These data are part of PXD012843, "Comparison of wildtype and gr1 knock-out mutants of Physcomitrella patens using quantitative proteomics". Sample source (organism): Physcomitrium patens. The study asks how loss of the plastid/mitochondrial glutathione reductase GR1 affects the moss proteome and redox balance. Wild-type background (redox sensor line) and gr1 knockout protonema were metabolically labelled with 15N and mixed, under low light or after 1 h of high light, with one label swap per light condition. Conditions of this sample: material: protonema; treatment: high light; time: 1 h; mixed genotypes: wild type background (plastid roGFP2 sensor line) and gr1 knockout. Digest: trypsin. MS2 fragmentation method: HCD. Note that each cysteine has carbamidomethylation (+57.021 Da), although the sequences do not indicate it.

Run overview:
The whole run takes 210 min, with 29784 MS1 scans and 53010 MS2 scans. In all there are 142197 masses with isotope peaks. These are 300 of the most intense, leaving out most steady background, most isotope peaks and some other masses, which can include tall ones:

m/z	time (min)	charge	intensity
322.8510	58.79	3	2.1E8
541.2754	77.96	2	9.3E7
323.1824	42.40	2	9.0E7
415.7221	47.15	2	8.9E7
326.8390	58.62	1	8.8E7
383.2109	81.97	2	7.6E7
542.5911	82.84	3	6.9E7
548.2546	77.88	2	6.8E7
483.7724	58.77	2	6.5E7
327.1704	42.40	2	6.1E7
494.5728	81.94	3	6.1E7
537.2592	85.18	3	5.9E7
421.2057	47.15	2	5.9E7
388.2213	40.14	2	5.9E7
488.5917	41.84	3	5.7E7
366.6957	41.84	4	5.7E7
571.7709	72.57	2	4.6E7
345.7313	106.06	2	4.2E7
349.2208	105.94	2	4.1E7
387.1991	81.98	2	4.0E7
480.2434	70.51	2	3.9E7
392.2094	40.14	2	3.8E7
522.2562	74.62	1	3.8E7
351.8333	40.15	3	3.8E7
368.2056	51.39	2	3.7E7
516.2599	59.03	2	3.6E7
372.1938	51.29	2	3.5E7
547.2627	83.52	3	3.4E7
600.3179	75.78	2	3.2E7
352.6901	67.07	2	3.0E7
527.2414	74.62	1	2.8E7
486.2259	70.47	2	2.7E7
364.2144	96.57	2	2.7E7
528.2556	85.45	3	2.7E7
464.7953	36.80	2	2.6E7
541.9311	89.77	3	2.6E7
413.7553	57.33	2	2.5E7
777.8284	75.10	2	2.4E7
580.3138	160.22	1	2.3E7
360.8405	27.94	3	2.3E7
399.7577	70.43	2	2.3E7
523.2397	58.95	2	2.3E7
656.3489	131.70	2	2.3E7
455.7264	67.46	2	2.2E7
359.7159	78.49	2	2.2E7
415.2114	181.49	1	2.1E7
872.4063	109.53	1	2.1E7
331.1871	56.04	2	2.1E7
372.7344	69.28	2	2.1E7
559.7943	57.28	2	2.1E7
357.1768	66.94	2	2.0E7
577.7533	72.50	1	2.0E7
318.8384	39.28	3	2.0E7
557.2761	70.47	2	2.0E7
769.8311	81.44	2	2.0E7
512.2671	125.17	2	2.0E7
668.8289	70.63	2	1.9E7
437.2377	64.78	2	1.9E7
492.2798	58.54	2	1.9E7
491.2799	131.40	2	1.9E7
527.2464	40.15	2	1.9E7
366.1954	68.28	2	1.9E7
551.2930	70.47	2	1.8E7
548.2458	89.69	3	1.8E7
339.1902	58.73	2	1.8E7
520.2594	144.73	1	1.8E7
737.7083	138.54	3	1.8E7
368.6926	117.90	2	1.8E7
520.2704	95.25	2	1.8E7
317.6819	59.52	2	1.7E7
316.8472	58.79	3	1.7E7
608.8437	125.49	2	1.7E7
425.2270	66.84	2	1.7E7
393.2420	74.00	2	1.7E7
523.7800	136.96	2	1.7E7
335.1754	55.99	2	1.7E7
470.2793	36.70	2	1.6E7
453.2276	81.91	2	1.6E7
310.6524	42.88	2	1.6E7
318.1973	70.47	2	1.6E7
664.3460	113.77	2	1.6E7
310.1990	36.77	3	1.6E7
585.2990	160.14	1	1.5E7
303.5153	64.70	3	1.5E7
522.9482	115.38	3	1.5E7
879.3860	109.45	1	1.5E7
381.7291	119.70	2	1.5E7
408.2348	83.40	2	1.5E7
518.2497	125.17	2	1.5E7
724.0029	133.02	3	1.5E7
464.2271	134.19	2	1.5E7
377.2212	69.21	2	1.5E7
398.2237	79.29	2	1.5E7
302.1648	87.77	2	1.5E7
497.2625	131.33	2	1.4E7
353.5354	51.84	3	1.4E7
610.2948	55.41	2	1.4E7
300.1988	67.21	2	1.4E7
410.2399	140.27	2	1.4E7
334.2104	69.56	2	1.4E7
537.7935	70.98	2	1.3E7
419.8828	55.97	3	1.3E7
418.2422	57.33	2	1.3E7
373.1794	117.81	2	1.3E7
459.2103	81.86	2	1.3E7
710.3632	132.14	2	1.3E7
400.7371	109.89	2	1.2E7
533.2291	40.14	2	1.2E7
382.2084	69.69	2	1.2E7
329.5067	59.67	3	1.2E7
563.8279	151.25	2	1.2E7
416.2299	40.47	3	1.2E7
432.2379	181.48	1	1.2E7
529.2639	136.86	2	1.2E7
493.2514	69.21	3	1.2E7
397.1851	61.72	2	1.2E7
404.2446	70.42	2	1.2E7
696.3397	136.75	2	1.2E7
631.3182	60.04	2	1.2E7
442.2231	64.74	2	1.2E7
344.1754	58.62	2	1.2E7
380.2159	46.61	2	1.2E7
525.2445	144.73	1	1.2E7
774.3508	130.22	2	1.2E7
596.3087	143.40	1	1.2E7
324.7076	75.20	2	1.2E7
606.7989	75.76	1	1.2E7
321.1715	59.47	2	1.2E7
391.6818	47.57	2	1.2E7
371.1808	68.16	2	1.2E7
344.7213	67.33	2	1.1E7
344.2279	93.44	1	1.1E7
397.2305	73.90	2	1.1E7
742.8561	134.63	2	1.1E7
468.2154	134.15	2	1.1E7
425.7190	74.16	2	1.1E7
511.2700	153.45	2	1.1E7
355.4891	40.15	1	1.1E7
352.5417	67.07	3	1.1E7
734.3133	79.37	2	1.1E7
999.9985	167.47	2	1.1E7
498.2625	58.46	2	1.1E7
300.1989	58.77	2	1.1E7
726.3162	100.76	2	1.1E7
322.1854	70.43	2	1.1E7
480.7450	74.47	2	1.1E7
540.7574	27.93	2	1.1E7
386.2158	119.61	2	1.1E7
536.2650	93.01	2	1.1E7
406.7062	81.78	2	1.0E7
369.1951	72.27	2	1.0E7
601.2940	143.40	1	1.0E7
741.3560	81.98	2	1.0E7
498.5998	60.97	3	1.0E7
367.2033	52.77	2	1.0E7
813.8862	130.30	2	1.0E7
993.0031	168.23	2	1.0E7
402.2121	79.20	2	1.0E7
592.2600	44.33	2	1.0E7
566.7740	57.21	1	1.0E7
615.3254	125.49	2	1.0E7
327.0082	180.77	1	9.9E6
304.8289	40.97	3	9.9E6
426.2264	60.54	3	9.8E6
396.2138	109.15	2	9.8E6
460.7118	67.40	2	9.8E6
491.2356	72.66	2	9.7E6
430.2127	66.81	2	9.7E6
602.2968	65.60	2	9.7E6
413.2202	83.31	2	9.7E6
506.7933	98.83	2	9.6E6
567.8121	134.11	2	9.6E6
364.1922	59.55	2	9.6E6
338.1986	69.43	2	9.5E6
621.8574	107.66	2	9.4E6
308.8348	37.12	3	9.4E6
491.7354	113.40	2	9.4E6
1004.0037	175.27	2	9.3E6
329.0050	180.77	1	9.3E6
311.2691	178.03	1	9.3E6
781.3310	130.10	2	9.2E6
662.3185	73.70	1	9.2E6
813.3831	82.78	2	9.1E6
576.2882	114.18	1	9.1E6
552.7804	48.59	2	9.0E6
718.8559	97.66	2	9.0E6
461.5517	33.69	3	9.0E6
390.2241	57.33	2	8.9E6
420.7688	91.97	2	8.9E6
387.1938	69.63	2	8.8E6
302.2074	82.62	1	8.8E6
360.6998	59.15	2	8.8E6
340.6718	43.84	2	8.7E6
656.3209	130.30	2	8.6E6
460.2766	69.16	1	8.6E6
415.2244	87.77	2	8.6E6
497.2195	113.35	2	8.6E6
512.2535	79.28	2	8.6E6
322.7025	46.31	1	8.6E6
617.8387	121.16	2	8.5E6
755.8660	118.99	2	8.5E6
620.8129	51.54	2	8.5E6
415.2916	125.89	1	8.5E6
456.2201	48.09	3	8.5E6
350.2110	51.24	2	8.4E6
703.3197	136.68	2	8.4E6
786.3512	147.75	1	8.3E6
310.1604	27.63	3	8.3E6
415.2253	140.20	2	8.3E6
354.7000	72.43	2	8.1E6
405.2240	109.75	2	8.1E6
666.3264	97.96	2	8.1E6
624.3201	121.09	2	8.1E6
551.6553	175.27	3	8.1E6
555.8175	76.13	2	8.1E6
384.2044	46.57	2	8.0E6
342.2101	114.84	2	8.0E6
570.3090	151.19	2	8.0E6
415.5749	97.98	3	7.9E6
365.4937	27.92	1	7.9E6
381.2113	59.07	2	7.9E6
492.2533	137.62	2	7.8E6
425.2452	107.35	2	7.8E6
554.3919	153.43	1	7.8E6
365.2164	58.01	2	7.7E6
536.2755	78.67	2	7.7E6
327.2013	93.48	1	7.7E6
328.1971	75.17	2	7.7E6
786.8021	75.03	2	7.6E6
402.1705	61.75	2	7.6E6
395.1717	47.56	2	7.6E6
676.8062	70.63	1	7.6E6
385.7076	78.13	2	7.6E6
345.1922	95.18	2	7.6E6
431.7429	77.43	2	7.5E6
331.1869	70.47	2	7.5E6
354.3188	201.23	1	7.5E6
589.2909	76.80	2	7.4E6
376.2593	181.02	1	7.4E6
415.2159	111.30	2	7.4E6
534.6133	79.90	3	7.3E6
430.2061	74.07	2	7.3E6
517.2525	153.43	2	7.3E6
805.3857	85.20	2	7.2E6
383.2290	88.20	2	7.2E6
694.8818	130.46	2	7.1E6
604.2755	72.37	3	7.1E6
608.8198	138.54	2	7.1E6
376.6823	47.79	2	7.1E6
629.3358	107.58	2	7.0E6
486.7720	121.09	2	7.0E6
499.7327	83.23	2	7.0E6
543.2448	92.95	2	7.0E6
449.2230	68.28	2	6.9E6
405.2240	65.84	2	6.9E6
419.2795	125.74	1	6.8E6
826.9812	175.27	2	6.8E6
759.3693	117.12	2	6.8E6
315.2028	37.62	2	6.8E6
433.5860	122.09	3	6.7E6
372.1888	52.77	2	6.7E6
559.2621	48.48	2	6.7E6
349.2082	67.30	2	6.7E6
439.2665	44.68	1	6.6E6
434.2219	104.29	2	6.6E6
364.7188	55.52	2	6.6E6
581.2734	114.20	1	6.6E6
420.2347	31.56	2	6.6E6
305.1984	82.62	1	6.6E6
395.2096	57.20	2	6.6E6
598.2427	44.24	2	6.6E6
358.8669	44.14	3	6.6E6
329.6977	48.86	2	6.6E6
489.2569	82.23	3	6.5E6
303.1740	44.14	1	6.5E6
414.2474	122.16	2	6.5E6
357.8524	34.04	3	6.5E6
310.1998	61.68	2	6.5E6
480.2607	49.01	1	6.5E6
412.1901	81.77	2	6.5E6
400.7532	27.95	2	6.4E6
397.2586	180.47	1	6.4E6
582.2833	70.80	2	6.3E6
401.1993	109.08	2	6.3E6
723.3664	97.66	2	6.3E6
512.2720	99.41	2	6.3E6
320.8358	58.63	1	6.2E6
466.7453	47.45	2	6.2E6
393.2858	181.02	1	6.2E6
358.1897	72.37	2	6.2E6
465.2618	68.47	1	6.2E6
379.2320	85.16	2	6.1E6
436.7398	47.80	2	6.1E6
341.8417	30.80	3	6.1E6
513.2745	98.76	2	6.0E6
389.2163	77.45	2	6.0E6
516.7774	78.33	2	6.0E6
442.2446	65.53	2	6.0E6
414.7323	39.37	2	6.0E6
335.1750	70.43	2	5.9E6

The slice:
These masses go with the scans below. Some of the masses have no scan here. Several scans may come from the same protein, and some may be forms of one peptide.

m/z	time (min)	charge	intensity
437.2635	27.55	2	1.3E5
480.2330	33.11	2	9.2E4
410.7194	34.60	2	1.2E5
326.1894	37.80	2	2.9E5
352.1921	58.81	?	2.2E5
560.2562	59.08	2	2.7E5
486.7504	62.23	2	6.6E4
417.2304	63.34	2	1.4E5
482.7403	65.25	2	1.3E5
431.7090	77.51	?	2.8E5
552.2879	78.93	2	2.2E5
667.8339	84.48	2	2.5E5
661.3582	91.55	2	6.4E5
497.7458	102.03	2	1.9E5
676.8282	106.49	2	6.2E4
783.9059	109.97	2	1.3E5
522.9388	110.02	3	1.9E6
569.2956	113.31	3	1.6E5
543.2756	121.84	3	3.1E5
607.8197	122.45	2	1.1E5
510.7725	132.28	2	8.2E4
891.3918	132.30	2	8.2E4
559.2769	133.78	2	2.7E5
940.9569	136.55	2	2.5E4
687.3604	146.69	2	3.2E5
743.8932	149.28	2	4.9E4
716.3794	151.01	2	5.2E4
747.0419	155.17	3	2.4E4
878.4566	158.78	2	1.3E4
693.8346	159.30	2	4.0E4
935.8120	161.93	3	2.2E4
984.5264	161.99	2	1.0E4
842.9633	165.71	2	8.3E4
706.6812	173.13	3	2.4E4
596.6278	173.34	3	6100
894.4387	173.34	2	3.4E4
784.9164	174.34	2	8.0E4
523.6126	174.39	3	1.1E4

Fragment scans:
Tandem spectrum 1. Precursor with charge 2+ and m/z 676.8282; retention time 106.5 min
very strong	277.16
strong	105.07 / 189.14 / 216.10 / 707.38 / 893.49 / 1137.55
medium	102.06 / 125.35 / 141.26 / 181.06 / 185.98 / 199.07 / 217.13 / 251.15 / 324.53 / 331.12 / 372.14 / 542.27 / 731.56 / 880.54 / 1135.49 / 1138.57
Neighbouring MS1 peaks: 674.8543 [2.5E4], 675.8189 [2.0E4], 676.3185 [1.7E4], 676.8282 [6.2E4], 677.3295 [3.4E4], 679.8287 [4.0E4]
Peptide call: SQDESVGNFITR
Reliability: 90%
Source protein: Protoporphyrinogen oxidase (LOC112292160, A0A2K1L6T5)
Interpreted peaks:
1137.55 y10
216.10 b2
893.49 y8
707.38 y6
199.07 b2-NH3
331.12 b3
102.06 Imm-E

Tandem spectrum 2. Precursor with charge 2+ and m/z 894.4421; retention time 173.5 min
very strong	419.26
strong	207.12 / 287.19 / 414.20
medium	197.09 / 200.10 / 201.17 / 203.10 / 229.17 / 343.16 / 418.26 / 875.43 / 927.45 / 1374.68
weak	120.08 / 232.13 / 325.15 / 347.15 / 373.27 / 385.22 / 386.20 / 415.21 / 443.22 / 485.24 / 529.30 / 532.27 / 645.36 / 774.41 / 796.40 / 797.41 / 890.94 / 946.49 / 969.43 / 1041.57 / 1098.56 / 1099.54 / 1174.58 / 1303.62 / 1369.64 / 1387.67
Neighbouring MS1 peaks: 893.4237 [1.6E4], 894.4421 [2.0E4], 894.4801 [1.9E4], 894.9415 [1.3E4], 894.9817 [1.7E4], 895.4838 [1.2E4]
Peptide call: [Acetyl]-TAQAAEDLATELEQQK
Reliability: 99%
Source protein: NAC-A/B domain-containing protein (LOC112276148, A0A2K1IIA5)
Interpreted peaks:
414.20 b4
343.16 b3
197.09 b2-H2O
1374.68 y12
875.43 y7
645.36 y5
532.27 y4
485.24 b5
385.22 y3-H2O
946.49 y8
1303.62 y11
1174.58 y10
325.15 b3-H2O
1041.57 y9-H2O
386.20 y3-NH3
774.41 y6

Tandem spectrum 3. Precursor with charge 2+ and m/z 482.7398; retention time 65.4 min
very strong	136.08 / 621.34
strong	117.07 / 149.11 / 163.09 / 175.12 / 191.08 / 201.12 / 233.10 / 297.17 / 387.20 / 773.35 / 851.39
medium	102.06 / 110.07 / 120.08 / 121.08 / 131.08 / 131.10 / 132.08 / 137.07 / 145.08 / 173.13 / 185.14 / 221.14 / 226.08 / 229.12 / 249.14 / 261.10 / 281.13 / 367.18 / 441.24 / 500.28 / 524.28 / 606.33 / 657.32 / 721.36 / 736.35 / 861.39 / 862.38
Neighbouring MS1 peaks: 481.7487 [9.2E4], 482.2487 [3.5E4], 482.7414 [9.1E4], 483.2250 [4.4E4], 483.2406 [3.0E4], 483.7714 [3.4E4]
Peptide call: IDDPSYVR
Reliability: 99%
Source protein: a variant or close relative of 2-isopropylmalate synthase (LOC112281412, A0A2K1KM59)
Interpreted peaks:
621.34 y5
136.08 Imm-Y
175.12 y1
851.39 y7
201.12 a2
229.12 b2
736.35 y6
524.28 y4

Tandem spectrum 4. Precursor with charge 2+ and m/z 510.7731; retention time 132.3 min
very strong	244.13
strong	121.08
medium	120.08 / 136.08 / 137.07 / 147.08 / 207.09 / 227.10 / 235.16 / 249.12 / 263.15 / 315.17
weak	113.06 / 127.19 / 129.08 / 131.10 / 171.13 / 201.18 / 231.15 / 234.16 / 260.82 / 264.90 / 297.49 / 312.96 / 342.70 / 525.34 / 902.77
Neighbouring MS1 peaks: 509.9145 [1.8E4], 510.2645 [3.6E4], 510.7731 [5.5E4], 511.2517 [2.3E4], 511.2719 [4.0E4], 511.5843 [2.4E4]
Peptide call: SGVYSVIAPQ
Reliability: 40%
Source protein: 4-hydroxy-tetrahydrodipicolinate reductase (LOC112292673, A0A2K1JCC6), if the peptide is right
Interpreted peaks:
244.13 b3
147.08 y1
136.08 Imm-Y
315.17 y3
227.10 y2-NH3

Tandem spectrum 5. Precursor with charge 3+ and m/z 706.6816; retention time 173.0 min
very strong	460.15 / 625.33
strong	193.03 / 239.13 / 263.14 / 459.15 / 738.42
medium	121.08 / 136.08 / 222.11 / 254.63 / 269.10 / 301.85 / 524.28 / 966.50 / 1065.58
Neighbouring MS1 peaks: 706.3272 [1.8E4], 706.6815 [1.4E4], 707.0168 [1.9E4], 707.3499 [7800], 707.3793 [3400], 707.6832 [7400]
Peptide call: ETVSQTDYEVDLITTFTR
Reliability: 60%
Source protein: Plant heme peroxidase family profile domain-containing protein (LOC112273502, A0A2K1L8N1), if the peptide is right
Interpreted peaks:
625.33 y5
738.42 y6
1065.58 y9
524.28 y4
136.08 Imm-Y

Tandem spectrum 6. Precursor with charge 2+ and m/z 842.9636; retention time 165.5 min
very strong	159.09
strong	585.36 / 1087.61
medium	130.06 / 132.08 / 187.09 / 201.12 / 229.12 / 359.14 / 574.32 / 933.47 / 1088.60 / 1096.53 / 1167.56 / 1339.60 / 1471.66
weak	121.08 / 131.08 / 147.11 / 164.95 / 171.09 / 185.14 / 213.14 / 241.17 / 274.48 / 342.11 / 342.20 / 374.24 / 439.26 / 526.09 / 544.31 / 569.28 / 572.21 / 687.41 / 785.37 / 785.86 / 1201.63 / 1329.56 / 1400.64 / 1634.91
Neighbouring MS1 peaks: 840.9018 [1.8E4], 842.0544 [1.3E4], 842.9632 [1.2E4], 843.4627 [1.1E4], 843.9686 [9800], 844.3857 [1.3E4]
Peptide call: VEIAANPEYIPDLLK
Reliability: 90%
Source protein: Plant heme peroxidase family profile domain-containing protein (LOC112273502, A0A2K1L8N1)
Interpreted peaks:
1087.61 y9
585.36 y5
229.12 b2
201.12 a2
342.20 b3
544.31 y9++
1201.63 y10
147.11 y1
Further peaks fit a co-eluting peptide: SAWGDAYDMLAEQVK [z=2] - y3 374.24, y5 574.32, y6 687.41, y8 933.47

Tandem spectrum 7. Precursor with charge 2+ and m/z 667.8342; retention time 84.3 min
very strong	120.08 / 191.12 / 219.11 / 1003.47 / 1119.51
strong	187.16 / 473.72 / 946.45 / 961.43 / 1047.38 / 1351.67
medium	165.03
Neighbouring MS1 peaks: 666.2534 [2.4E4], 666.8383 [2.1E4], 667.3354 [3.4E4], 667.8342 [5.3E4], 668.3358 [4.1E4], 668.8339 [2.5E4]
Peptide call: AFLGPDQSATEAK
Reliability: 90%
Source protein: Plant heme peroxidase family profile domain-containing protein (LOC112273502, A0A2K1L8N1)
Interpreted peaks:
219.11 b2
120.08 Imm-F
191.12 a2
1003.47 y10
946.45 y9
473.72 y9++

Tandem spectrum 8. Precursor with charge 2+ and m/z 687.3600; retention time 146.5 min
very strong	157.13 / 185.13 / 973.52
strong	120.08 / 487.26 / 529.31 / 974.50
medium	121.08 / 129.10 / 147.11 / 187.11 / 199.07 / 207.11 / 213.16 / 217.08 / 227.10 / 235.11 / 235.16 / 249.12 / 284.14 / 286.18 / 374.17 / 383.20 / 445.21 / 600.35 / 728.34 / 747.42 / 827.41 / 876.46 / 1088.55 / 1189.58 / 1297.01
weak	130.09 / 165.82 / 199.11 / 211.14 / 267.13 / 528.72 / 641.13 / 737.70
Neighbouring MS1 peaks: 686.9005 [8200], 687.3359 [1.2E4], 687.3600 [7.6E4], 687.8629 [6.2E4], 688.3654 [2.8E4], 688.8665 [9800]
Peptide call: LATDPEFAPWVK
Reliability: 99%
Source protein: Plant heme peroxidase family profile domain-containing protein (LOC112273502, A0A2K1L8N1)
Interpreted peaks:
185.13 b2
973.52 y8
157.13 a2
487.26 y8++
529.31 y4
120.08 Imm-F
147.11 y1
747.42 y6
227.10 int PE
286.18 b3
600.35 y5
129.10 y1-H2O
876.46 y7
728.34 int PEFAPW
199.07 int TD-H2O
445.21 int PEFA
284.14 int PW
217.08 int TD
1189.58 y10
374.17 int PEF
130.09 y1-NH3
199.11 int PE-CO

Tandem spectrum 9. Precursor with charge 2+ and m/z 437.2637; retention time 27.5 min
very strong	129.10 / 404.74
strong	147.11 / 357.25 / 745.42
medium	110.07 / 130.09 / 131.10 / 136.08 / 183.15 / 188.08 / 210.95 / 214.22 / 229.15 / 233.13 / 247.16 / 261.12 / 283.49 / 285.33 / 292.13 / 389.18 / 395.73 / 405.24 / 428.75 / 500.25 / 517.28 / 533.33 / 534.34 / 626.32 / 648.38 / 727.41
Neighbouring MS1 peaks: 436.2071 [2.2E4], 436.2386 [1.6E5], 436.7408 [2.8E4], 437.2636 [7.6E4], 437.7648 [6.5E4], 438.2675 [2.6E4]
Peptide call: KPYQPIK
Reliability: 95%
Source protein: Transmembrane 9 superfamily member (LOC112278042, A0A2K1ICI6)
Interpreted peaks:
129.10 y1-H2O
745.42 y6
357.25 y3
147.11 y1
130.09 y1-NH3
428.75 precursor-NH3++
500.25 b4-NH3
389.18 int PYQ
517.28 b4
727.41 b6
136.08 Imm-Y
648.38 y5

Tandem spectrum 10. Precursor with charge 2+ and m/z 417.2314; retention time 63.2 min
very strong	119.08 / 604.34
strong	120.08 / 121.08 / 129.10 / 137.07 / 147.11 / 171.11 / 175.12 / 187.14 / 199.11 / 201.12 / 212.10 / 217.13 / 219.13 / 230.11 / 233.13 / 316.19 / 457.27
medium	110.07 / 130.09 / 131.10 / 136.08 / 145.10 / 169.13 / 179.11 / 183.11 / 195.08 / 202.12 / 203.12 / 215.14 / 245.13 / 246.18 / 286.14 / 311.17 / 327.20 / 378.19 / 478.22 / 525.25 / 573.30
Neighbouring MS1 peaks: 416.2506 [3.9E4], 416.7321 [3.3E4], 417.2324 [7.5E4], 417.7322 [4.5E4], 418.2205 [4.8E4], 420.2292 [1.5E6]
Peptide call: TQFPNVK
Reliability: 80%
Source protein: ATP citrate synthase (LOC112286010, A9RYG5), if the peptide is right
Interpreted peaks:
604.34 y5
129.10 y1-H2O
457.27 y4
230.11 b2
212.10 b2-H2O
120.08 Imm-F
147.11 y1
311.17 int PNV
246.18 y2
130.09 y1-NH3
202.12 a2

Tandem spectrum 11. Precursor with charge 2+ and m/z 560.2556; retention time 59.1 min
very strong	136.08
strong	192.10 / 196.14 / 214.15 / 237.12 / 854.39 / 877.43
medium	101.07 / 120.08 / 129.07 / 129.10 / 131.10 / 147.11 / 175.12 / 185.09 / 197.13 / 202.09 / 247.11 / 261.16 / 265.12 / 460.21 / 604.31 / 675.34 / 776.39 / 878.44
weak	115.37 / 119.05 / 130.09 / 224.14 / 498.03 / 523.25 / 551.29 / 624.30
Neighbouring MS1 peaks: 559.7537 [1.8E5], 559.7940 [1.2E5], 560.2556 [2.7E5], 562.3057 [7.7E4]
Peptide call: YTTETDFNK at M+1
Reliability: 99%
Source protein: Uncharacterized protein (LOC112284828, A9RCL2)
Interpreted peaks:
136.08 Imm-Y
237.12 a2
854.39 y7
129.10 y1-H2O
247.11 b2-H2O
265.12 b2
147.11 y1
120.08 Imm-F
261.16 y2
523.25 y4
130.09 y1-NH3
624.30 y5

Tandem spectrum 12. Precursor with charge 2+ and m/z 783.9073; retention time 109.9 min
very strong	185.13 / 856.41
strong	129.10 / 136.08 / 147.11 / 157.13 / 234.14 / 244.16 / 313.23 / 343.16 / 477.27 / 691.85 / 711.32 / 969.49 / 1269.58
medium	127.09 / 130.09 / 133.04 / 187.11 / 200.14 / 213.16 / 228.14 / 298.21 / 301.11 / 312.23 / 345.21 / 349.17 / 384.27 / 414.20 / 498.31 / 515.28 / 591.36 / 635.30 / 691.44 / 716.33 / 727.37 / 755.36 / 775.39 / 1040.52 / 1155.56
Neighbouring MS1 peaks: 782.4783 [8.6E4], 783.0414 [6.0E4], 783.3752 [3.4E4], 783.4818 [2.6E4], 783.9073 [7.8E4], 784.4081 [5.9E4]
Peptide call: LALNDALTYDKDSK
Reliability: 99%
Source protein: Plant heme peroxidase family profile domain-containing protein (LOC112273502, A0A2K1L8N1)
Interpreted peaks:
185.13 b2
856.41 y7
129.10 y1-H2O
234.14 y2
1269.58 y11
969.49 y8
157.13 a2
477.27 y4
691.85 y12++
343.16 int LND
147.11 y1
136.08 Imm-Y
301.11 int NDA
755.36 y6
1040.52 y9
228.14 int LN
775.39 precursor-NH3++
635.30 y11++
414.20 int ALND
349.17 y3
727.37 y13++
1155.56 y10
298.21 b3
130.09 y1-NH3
200.14 int LN-CO

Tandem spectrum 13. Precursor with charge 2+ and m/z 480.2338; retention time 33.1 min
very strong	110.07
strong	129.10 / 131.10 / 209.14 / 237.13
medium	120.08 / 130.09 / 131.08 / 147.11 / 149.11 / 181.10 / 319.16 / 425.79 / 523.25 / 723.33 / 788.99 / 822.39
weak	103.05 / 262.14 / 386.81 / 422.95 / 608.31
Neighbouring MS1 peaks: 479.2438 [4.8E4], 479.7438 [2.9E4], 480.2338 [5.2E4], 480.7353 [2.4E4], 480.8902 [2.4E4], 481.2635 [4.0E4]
Peptide call: HVEAGFGDK
Reliability: 99%
Source protein: acetate--CoA ligase (LOC112288755, A0A2K1JUE0)
Interpreted peaks:
110.07 Imm-H
209.14 a2
237.13 b2
129.10 y1-H2O
147.11 y1
130.09 y1-NH3
723.33 y7
822.39 y8
523.25 y5
120.08 Imm-F
319.16 y3
262.14 y2

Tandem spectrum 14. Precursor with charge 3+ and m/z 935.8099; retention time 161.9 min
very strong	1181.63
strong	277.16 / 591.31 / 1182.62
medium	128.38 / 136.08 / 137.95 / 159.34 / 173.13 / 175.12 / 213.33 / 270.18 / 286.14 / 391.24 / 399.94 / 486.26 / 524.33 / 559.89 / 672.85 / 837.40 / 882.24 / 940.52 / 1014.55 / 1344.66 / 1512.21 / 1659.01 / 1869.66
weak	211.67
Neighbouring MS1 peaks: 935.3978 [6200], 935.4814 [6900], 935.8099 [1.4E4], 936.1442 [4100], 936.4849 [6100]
Peptide call: VTDGLYEGIAIGGDVYPGSTLSDHVLR at M+1
Reliability: 60%
Source protein: ATP citrate synthase (LOC112286010, A9RYG5), if the peptide is right
Interpreted peaks:
1181.63 y11
591.31 y11++
277.16 int LY
136.08 Imm-Y
524.33 y4
940.52 y8
672.85 y12++
1344.66 y26-NH3++
175.12 y1
286.14 int DGL
486.26 b5
173.13 a2

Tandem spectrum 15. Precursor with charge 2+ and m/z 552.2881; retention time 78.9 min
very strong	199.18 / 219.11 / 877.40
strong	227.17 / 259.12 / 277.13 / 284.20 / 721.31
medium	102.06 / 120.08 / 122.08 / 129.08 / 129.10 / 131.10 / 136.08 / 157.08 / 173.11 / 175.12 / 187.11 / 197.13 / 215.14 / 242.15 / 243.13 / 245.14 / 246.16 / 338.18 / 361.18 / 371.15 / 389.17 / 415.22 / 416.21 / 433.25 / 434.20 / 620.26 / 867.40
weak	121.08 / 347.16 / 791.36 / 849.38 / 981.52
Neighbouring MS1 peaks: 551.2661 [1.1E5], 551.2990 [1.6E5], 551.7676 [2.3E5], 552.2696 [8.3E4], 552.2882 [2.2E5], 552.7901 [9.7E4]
Peptide call: LLGVTGESGDR
Reliability: 99%
Source protein: Proteasome subunit beta (LOC112272977, A0A2K1IVP4)
Interpreted peaks:
877.40 y9
199.18 a2
721.31 y7
284.20 b3
227.17 b2
175.12 y1
620.26 y6
434.20 y4
102.06 Imm-E
347.16 y3

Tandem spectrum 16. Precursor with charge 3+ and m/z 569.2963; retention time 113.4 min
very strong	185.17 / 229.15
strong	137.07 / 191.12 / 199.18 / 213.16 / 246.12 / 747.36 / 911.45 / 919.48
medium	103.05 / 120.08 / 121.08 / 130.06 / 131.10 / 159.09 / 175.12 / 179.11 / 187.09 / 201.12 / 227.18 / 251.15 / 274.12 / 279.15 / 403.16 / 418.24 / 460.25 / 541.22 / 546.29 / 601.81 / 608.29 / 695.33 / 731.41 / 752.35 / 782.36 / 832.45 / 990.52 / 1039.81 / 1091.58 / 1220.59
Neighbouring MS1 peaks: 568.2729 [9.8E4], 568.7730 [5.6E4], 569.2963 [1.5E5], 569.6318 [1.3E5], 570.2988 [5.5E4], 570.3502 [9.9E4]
Peptide call: VLSWETASTAEIKDR
Reliability: 99%
Source protein: a variant or close relative of Plant heme peroxidase family profile domain-containing protein (LOC112273502, A0A2K1L8N1)
Interpreted peaks:
185.17 a2
246.12 int SW-CO
213.16 b2
747.36 y13++
919.48 y8
274.12 int SW
175.12 y1
1091.58 y10
546.29 y10++
159.09 Imm-W
601.81 y11-H2O++
418.24 y3
832.45 y7
990.52 y9
460.25 y8++
403.16 int SWE
201.12 int LS
695.33 y12-NH3++
731.41 y6

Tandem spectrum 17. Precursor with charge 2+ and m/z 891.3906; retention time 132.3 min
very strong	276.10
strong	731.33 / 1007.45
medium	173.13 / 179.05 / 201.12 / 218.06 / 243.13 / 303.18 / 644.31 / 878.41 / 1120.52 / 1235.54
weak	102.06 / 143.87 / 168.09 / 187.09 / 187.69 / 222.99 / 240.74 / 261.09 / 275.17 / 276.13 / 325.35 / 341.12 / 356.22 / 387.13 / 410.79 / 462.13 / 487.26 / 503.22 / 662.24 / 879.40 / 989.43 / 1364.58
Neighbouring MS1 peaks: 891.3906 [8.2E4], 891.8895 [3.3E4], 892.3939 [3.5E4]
Peptide call: SLGCEDIEFSPEDAGR
Reliability: 99%
Source protein: 2-isopropylmalate synthase (LOC112281412, A0A2K1KM59)
Interpreted peaks:
1007.45 y9
731.33 y7
878.41 y8
644.31 y6
243.13 int IE
1120.52 y10
303.18 y3
201.12 b2
1235.54 b11
173.13 a2
218.06 int GC
1364.58 b12
462.13 int GCED
989.43 y9-H2O
102.06 Imm-E
662.24 b6

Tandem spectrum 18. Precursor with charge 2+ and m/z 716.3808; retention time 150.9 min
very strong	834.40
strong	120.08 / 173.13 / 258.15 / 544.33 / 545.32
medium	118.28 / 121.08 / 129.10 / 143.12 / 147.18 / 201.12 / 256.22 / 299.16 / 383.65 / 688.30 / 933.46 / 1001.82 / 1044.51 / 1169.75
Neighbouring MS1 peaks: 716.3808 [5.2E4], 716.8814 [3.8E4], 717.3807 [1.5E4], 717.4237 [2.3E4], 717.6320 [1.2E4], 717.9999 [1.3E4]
Peptide call: SLGIQVPDFDNVK
Reliability: 90%
Source protein: LysM domain-containing protein (PHYPA_008345, A0A2K1KDW3)
Interpreted peaks:
834.40 y7
258.15 b3
173.13 a2
120.08 Imm-F
201.12 b2
933.46 y8
1044.51 y9-NH3
129.10 y1-H2O

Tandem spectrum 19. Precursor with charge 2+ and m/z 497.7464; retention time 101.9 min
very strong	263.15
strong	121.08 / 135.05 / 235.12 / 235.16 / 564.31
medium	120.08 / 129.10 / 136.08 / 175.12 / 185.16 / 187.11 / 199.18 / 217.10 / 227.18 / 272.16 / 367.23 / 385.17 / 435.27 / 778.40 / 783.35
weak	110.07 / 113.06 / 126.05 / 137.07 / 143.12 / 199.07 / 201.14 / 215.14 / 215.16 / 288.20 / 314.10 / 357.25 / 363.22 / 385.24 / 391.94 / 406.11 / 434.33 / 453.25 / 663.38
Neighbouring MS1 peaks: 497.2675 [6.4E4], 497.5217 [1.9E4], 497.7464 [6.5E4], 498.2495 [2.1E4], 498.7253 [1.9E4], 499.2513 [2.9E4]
Peptide call: ESDVEFLR
Reliability: 99%
Source protein: LysM domain-containing protein (PHYPA_008345, A0A2K1KDW3)
Interpreted peaks:
564.31 y4
435.27 y3
120.08 Imm-F
175.12 y1
778.40 y6
663.38 y5
288.20 y2
199.07 b2-H2O
314.10 b3-H2O

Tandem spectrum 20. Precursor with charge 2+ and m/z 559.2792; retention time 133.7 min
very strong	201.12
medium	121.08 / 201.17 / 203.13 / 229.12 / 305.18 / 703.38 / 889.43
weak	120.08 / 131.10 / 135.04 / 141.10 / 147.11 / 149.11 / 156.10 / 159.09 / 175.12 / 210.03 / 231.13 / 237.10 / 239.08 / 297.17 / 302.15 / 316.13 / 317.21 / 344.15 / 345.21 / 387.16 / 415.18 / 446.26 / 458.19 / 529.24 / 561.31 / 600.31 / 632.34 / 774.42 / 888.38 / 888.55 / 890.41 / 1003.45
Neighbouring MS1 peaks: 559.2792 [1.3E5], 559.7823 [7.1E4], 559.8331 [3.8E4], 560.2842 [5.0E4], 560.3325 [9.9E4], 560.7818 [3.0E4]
Peptide call: DIDAAWEAVK
Reliability: 99%
Source protein: 2-isopropylmalate synthase (LOC112281412, A0A2K1KM59)
Interpreted peaks:
201.12 a2
889.43 y8
229.12 b2
703.38 y6
317.21 y3
632.34 y5
774.42 y7
159.09 Imm-W
344.15 b3
446.26 y4
387.16 int AWE
415.18 b4
147.11 y1
316.13 int WE

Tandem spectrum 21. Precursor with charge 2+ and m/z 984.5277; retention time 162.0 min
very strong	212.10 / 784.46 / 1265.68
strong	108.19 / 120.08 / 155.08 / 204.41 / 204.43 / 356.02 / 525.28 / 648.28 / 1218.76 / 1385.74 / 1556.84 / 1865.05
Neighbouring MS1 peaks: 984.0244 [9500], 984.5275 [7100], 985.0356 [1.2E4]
Peptide call: NPSIGNPDLIYPGEQLKL
Reliability: 60%
Source protein: LysM domain-containing protein (PHYPA_008345, A0A2K1KDW3), if the peptide is right
Interpreted peaks:
212.10 b2
784.46 y7
1385.74 y12
1556.84 y14

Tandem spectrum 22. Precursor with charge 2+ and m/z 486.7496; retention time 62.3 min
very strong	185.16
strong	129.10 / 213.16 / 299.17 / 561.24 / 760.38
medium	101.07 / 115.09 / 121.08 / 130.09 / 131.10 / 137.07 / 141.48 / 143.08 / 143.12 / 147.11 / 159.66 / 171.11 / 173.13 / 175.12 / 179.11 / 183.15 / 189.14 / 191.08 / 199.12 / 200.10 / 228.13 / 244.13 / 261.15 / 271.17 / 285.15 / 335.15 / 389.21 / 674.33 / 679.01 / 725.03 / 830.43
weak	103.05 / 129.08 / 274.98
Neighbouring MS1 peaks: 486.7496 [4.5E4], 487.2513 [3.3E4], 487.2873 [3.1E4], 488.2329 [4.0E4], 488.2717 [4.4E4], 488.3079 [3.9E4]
Peptide call: AAGVIPECR
Reliability: 99%
Source protein: Plastid ribosomal protein S21 (LOC112272979, A9TIY3)
Interpreted peaks:
561.24 y4
299.17 b4
674.33 y5
271.17 a4
143.08 b2
830.43 y7
200.10 b3
175.12 y1
115.09 a2
228.13 int AGV
335.15 y2

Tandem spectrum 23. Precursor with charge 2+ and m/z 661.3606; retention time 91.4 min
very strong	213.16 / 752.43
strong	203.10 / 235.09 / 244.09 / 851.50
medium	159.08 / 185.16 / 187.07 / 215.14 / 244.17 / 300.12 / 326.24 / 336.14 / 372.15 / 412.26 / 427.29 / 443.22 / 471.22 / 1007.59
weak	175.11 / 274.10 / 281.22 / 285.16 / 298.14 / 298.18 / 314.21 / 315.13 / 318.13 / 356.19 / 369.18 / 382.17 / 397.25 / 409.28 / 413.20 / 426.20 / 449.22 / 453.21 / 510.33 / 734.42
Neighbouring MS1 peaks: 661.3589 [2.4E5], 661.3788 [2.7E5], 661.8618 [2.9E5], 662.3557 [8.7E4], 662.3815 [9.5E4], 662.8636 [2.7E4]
Peptide call: DAGAGVVPAATPAPK
Reliability: 99%
Source protein: Uncharacterized protein (PHYPA_022613, A0A2K1IZL5)
Interpreted peaks:
752.43 y8
244.09 b3
851.50 y9
412.26 y4
1007.59 y11
471.22 b6
372.15 b5
187.07 b2
244.17 y2
443.22 a6
159.08 a2
315.13 b4
298.18 y3-NH3
285.16 int GAGV
453.21 b6-H2O
734.42 y8-H2O

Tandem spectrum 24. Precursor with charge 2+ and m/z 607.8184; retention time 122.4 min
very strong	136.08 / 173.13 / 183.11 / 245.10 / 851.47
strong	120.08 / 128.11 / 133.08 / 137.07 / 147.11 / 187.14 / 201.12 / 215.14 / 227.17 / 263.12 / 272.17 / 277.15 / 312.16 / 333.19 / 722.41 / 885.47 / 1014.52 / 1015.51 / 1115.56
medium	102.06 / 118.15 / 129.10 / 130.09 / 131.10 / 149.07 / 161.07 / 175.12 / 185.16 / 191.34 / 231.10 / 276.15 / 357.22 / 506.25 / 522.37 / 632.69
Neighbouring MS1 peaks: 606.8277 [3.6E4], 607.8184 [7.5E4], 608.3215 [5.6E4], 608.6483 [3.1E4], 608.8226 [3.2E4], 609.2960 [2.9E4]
Peptide call: VTEYIGYLEK
Reliability: 99%
Source protein: Uncharacterized protein (LOC112290690, A0A2K1JLW1)
Interpreted peaks:
173.13 a2
183.11 b2-H2O
136.08 Imm-Y
201.12 b2
1014.52 y8
147.11 y1
885.47 y7
722.41 y6
312.16 b3-H2O
1115.56 y9
130.09 y1-NH3
129.10 y1-H2O
276.15 y2
102.06 Imm-E

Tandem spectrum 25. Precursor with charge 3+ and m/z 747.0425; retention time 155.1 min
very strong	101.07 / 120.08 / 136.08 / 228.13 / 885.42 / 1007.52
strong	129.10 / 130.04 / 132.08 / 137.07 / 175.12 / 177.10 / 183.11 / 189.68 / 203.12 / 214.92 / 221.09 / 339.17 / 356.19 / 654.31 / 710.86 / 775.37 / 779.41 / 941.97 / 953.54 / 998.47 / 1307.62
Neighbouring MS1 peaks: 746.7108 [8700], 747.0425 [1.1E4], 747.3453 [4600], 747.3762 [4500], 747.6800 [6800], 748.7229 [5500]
Peptide call: LNQLGYEIDGQDLDDVFKR at M+1
Reliability: 99%
Source protein: 2-isopropylmalate synthase (LOC112281412, A0A2K1KM59)
Interpreted peaks:
136.08 Imm-Y
120.08 Imm-F
228.13 b2
885.42 y15++
101.07 Imm-Q
1007.52 y8
654.31 y11++
779.41 y6
356.19 b3
339.17 b3-NH3
710.86 y12++
175.12 y1
221.09 int GY
941.97 y16++
1307.62 y11
775.37 y13++

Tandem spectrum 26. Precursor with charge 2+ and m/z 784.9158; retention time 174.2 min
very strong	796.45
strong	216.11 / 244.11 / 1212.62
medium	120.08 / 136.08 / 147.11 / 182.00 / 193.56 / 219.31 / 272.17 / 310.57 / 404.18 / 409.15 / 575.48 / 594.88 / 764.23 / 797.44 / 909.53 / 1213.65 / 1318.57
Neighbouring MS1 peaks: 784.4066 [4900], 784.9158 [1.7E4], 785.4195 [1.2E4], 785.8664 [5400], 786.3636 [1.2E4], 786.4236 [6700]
Peptide call: GWLSSELPWQLPR
Reliability: 90%
Source protein: Rhodanese domain-containing protein (LOC112273511, A0A2K1IV25)
Interpreted peaks:
796.45 y6
244.11 b2
216.11 a2
272.17 y2
909.53 y7

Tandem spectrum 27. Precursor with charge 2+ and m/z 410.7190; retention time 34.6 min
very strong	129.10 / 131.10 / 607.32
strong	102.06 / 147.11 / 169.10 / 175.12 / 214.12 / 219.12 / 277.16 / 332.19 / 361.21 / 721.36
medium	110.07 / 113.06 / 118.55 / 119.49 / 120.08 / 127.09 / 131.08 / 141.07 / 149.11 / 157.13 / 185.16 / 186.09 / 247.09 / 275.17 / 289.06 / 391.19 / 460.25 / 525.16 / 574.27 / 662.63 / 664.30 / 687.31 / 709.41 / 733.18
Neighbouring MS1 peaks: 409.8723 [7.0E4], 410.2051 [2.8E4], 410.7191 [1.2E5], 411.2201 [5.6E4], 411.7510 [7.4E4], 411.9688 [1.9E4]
Peptide call: VNFQGQK
Reliability: 99%
Source protein: Peptidase S8/S53 domain-containing protein (LOC112291551, A0A2K1JI70)
Interpreted peaks:
607.32 y5
129.10 y1-H2O
147.11 y1
721.36 y6
332.19 y3
214.12 b2
460.25 y4
120.08 Imm-F
275.17 y2

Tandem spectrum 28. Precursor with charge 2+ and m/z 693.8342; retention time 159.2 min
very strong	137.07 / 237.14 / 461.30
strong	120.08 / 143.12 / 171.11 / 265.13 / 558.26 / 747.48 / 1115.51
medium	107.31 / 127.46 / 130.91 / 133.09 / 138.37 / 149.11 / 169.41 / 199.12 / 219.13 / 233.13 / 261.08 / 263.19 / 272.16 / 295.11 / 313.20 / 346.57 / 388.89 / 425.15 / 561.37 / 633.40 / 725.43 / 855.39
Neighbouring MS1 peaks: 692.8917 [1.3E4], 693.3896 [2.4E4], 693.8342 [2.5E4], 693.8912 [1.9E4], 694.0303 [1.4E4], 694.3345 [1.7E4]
Peptide call: GLTPYDFVESMK
Reliability: 90%
Source protein: ATP citrate synthase (LOC112286010, A9RYG5)
Interpreted peaks:
558.26 y9++
1115.51 y9
143.12 a2
171.11 b2
120.08 Imm-F
855.39 y7
272.16 b3

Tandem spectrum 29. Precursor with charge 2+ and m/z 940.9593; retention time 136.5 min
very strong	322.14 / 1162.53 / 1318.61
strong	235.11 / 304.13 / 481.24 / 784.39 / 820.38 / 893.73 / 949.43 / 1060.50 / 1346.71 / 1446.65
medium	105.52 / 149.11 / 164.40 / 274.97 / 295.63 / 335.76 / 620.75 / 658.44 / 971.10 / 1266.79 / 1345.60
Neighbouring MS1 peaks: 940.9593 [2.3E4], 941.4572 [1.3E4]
Peptide call: SFSIQGVNVESVDSQER
Reliability: 90%
Source protein: 4-hydroxy-tetrahydrodipicolinate reductase (LOC112292673, A0A2K1JCC6)
Interpreted peaks:
1318.61 y12
1162.53 y10
322.14 b3
949.43 y8
820.38 y7
304.13 b3-H2O
1446.65 y13
235.11 b2

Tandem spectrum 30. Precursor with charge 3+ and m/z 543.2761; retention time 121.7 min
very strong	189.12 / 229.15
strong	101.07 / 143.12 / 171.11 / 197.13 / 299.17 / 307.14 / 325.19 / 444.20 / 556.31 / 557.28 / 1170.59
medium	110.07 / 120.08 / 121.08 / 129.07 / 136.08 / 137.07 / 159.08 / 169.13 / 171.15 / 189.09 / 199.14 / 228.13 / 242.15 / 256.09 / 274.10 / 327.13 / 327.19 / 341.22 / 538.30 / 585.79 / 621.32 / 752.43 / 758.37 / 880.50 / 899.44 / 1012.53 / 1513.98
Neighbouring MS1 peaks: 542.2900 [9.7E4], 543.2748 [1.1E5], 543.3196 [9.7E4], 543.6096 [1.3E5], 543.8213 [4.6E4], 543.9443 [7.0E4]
Peptide call: IGDTAGTLDNIIHCK
Reliability: 99%
Source protein: ATP citrate synthase (LOC112286010, A9RYG5)
Interpreted peaks:
557.28 y4
307.14 y2
444.20 y3
171.11 b2
1170.59 y10
143.12 a2
899.44 y7
274.10 int GDT
256.09 int GDT-H2O
621.32 y11++
110.07 Imm-H
1012.53 y8
341.22 int NII
585.79 y10++

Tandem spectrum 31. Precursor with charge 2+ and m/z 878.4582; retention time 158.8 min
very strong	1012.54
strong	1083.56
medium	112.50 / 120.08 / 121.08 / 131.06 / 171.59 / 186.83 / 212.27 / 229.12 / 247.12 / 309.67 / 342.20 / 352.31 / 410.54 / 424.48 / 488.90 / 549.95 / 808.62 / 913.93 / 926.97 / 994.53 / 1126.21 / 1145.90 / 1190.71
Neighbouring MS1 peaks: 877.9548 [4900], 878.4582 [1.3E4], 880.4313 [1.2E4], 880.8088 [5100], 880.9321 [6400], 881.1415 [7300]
Peptide call: DLLACVAPPLTENDVK at M+1
Reliability: 90%
Source protein: a variant or close relative of Transmembrane 9 superfamily member (LOC112278042, A0A2K1ICI6)
Interpreted peaks:
1012.54 y9
1083.56 y10
229.12 b2
342.20 b3
994.53 y9-H2O

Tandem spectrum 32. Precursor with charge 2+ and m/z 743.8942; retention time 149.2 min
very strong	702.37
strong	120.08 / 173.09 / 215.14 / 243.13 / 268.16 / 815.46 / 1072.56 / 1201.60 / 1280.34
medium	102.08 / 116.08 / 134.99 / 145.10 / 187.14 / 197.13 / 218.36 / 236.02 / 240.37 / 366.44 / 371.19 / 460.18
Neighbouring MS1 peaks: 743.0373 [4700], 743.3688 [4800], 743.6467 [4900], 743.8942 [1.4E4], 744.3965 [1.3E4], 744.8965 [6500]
Peptide call: ATLEQEIGLDELR
Reliability: 90%
Source protein: Sec-independent protein translocase protein TATB, chloroplastic (LOC112293463, A9U0H1)
Interpreted peaks:
702.37 y6
815.46 y7
268.16 b3-H2O
243.13 int LE
173.09 b2
1072.56 y9
215.14 int TL
1201.60 y10
197.13 int TL-H2O
371.19 int LEQ
187.14 int TL-CO
145.10 a2

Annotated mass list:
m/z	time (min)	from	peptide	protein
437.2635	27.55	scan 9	KPYQPIK	Transmembrane 9 superfamily member (A0A2K1ICI6)
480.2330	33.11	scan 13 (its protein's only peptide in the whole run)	HVEAGFGDK	acetate--CoA ligase (A0A2K1JUE0) (rests on one peptide)
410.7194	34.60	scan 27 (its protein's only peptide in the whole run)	VNFQGQK	Peptidase S8/S53 domain-containing protein (A0A2K1JI70) (rests on one peptide)
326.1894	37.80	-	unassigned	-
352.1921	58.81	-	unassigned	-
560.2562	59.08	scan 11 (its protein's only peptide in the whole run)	YTTETDFNK at M+1	Uncharacterized protein (A9RCL2) (rests on one peptide)
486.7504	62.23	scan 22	AAGVIPECR	Plastid ribosomal protein S21 (A9TIY3)
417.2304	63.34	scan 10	TQFPNVK (uncertain)	ATP citrate synthase (A9RYG5), if the peptide is right
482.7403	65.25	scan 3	IDDPSYVR	a variant or close relative of 2-isopropylmalate synthase (A0A2K1KM59)
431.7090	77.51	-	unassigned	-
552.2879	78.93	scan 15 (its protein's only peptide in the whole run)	LLGVTGESGDR	Proteasome subunit beta (A0A2K1IVP4) (rests on one peptide)
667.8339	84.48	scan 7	AFLGPDQSATEAK	Plant heme peroxidase family profile domain-containing protein (A0A2K1L8N1)
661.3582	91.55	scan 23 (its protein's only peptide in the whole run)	DAGAGVVPAATPAPK	Uncharacterized protein (A0A2K1IZL5) (rests on one peptide)
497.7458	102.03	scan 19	ESDVEFLR	LysM domain-containing protein (A0A2K1KDW3)
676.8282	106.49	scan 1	SQDESVGNFITR	Protoporphyrinogen oxidase (A0A2K1L6T5)
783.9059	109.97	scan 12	LALNDALTYDKDSK	Plant heme peroxidase family profile domain-containing protein (A0A2K1L8N1)
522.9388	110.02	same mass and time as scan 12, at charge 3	LALNDALTYDKDSK	Plant heme peroxidase family profile domain-containing protein (A0A2K1L8N1)
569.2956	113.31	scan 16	VLSWETASTAEIKDR	a variant or close relative of Plant heme peroxidase family profile domain-containing protein (A0A2K1L8N1)
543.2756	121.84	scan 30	IGDTAGTLDNIIHCK	ATP citrate synthase (A9RYG5)
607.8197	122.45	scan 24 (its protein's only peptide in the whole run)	VTEYIGYLEK	Uncharacterized protein (A0A2K1JLW1) (rests on one peptide)
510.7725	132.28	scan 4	SGVYSVIAPQ (only a guess)	4-hydroxy-tetrahydrodipicolinate reductase (A0A2K1JCC6), if the peptide is right
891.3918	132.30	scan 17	SLGCEDIEFSPEDAGR	2-isopropylmalate synthase (A0A2K1KM59)
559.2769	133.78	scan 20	DIDAAWEAVK	2-isopropylmalate synthase (A0A2K1KM59)
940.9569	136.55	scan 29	SFSIQGVNVESVDSQER	4-hydroxy-tetrahydrodipicolinate reductase (A0A2K1JCC6)
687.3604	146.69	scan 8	LATDPEFAPWVK	Plant heme peroxidase family profile domain-containing protein (A0A2K1L8N1)
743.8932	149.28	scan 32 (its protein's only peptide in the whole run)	ATLEQEIGLDELR	Sec-independent protein translocase protein TATB, chloroplastic (A9U0H1) (rests on one peptide)
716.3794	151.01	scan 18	SLGIQVPDFDNVK	LysM domain-containing protein (A0A2K1KDW3)
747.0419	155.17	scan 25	LNQLGYEIDGQDLDDVFKR at M+1	2-isopropylmalate synthase (A0A2K1KM59)
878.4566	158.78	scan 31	DLLACVAPPLTENDVK at M+1	a variant or close relative of Transmembrane 9 superfamily member (A0A2K1ICI6)
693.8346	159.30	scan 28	GLTPYDFVESMK	ATP citrate synthase (A9RYG5)
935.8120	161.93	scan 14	VTDGLYEGIAIGGDVYPGSTLSDHVLR at M+1 (uncertain)	ATP citrate synthase (A9RYG5), if the peptide is right
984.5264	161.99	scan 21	NPSIGNPDLIYPGEQLKL (uncertain)	LysM domain-containing protein (A0A2K1KDW3), if the peptide is right
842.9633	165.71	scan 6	VEIAANPEYIPDLLK	Plant heme peroxidase family profile domain-containing protein (A0A2K1L8N1)
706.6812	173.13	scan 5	ETVSQTDYEVDLITTFTR (uncertain)	Plant heme peroxidase family profile domain-containing protein (A0A2K1L8N1), if the peptide is right
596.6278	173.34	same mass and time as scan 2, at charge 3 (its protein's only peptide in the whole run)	[Acetyl]-TAQAAEDLATELEQQK	NAC-A/B domain-containing protein (A0A2K1IIA5) (rests on one peptide)
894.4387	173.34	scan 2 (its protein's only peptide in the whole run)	[Acetyl]-TAQAAEDLATELEQQK	NAC-A/B domain-containing protein (A0A2K1IIA5) (rests on one peptide)
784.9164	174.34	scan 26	GWLSSELPWQLPR	Rhodanese domain-containing protein (A0A2K1IV25)
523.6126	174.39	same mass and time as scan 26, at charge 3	GWLSSELPWQLPR	Rhodanese domain-containing protein (A0A2K1IV25)

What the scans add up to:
- Scans 3, 17, 20 and 25: 4 peptides of 2-isopropylmalate synthase (LOC112281412, A0A2K1KM59) or of its close relatives.
- Scans 6, 7, 8, 12 and 16: 5 peptides of Plant heme peroxidase family profile domain-containing protein (LOC112273502, A0A2K1L8N1) or of its close relatives. Scan 5 may belong here too.
- Scans 9 and 31: 2 peptides of Transmembrane 9 superfamily member (LOC112278042, A0A2K1ICI6) or of its close relatives.
- Scans 18 and 19: 2 peptides of LysM domain-containing protein (PHYPA_008345, A0A2K1KDW3). These scans cover residues 19-26 and 146-158 of its 461 residues. Scan 21 may belong here too.
- Scans 28 and 30: 2 peptides of ATP citrate synthase (LOC112286010, A9RYG5). These scans cover residues 149-163 and 466-477 of its 610 residues. Scans 10 and 14 may belong here too.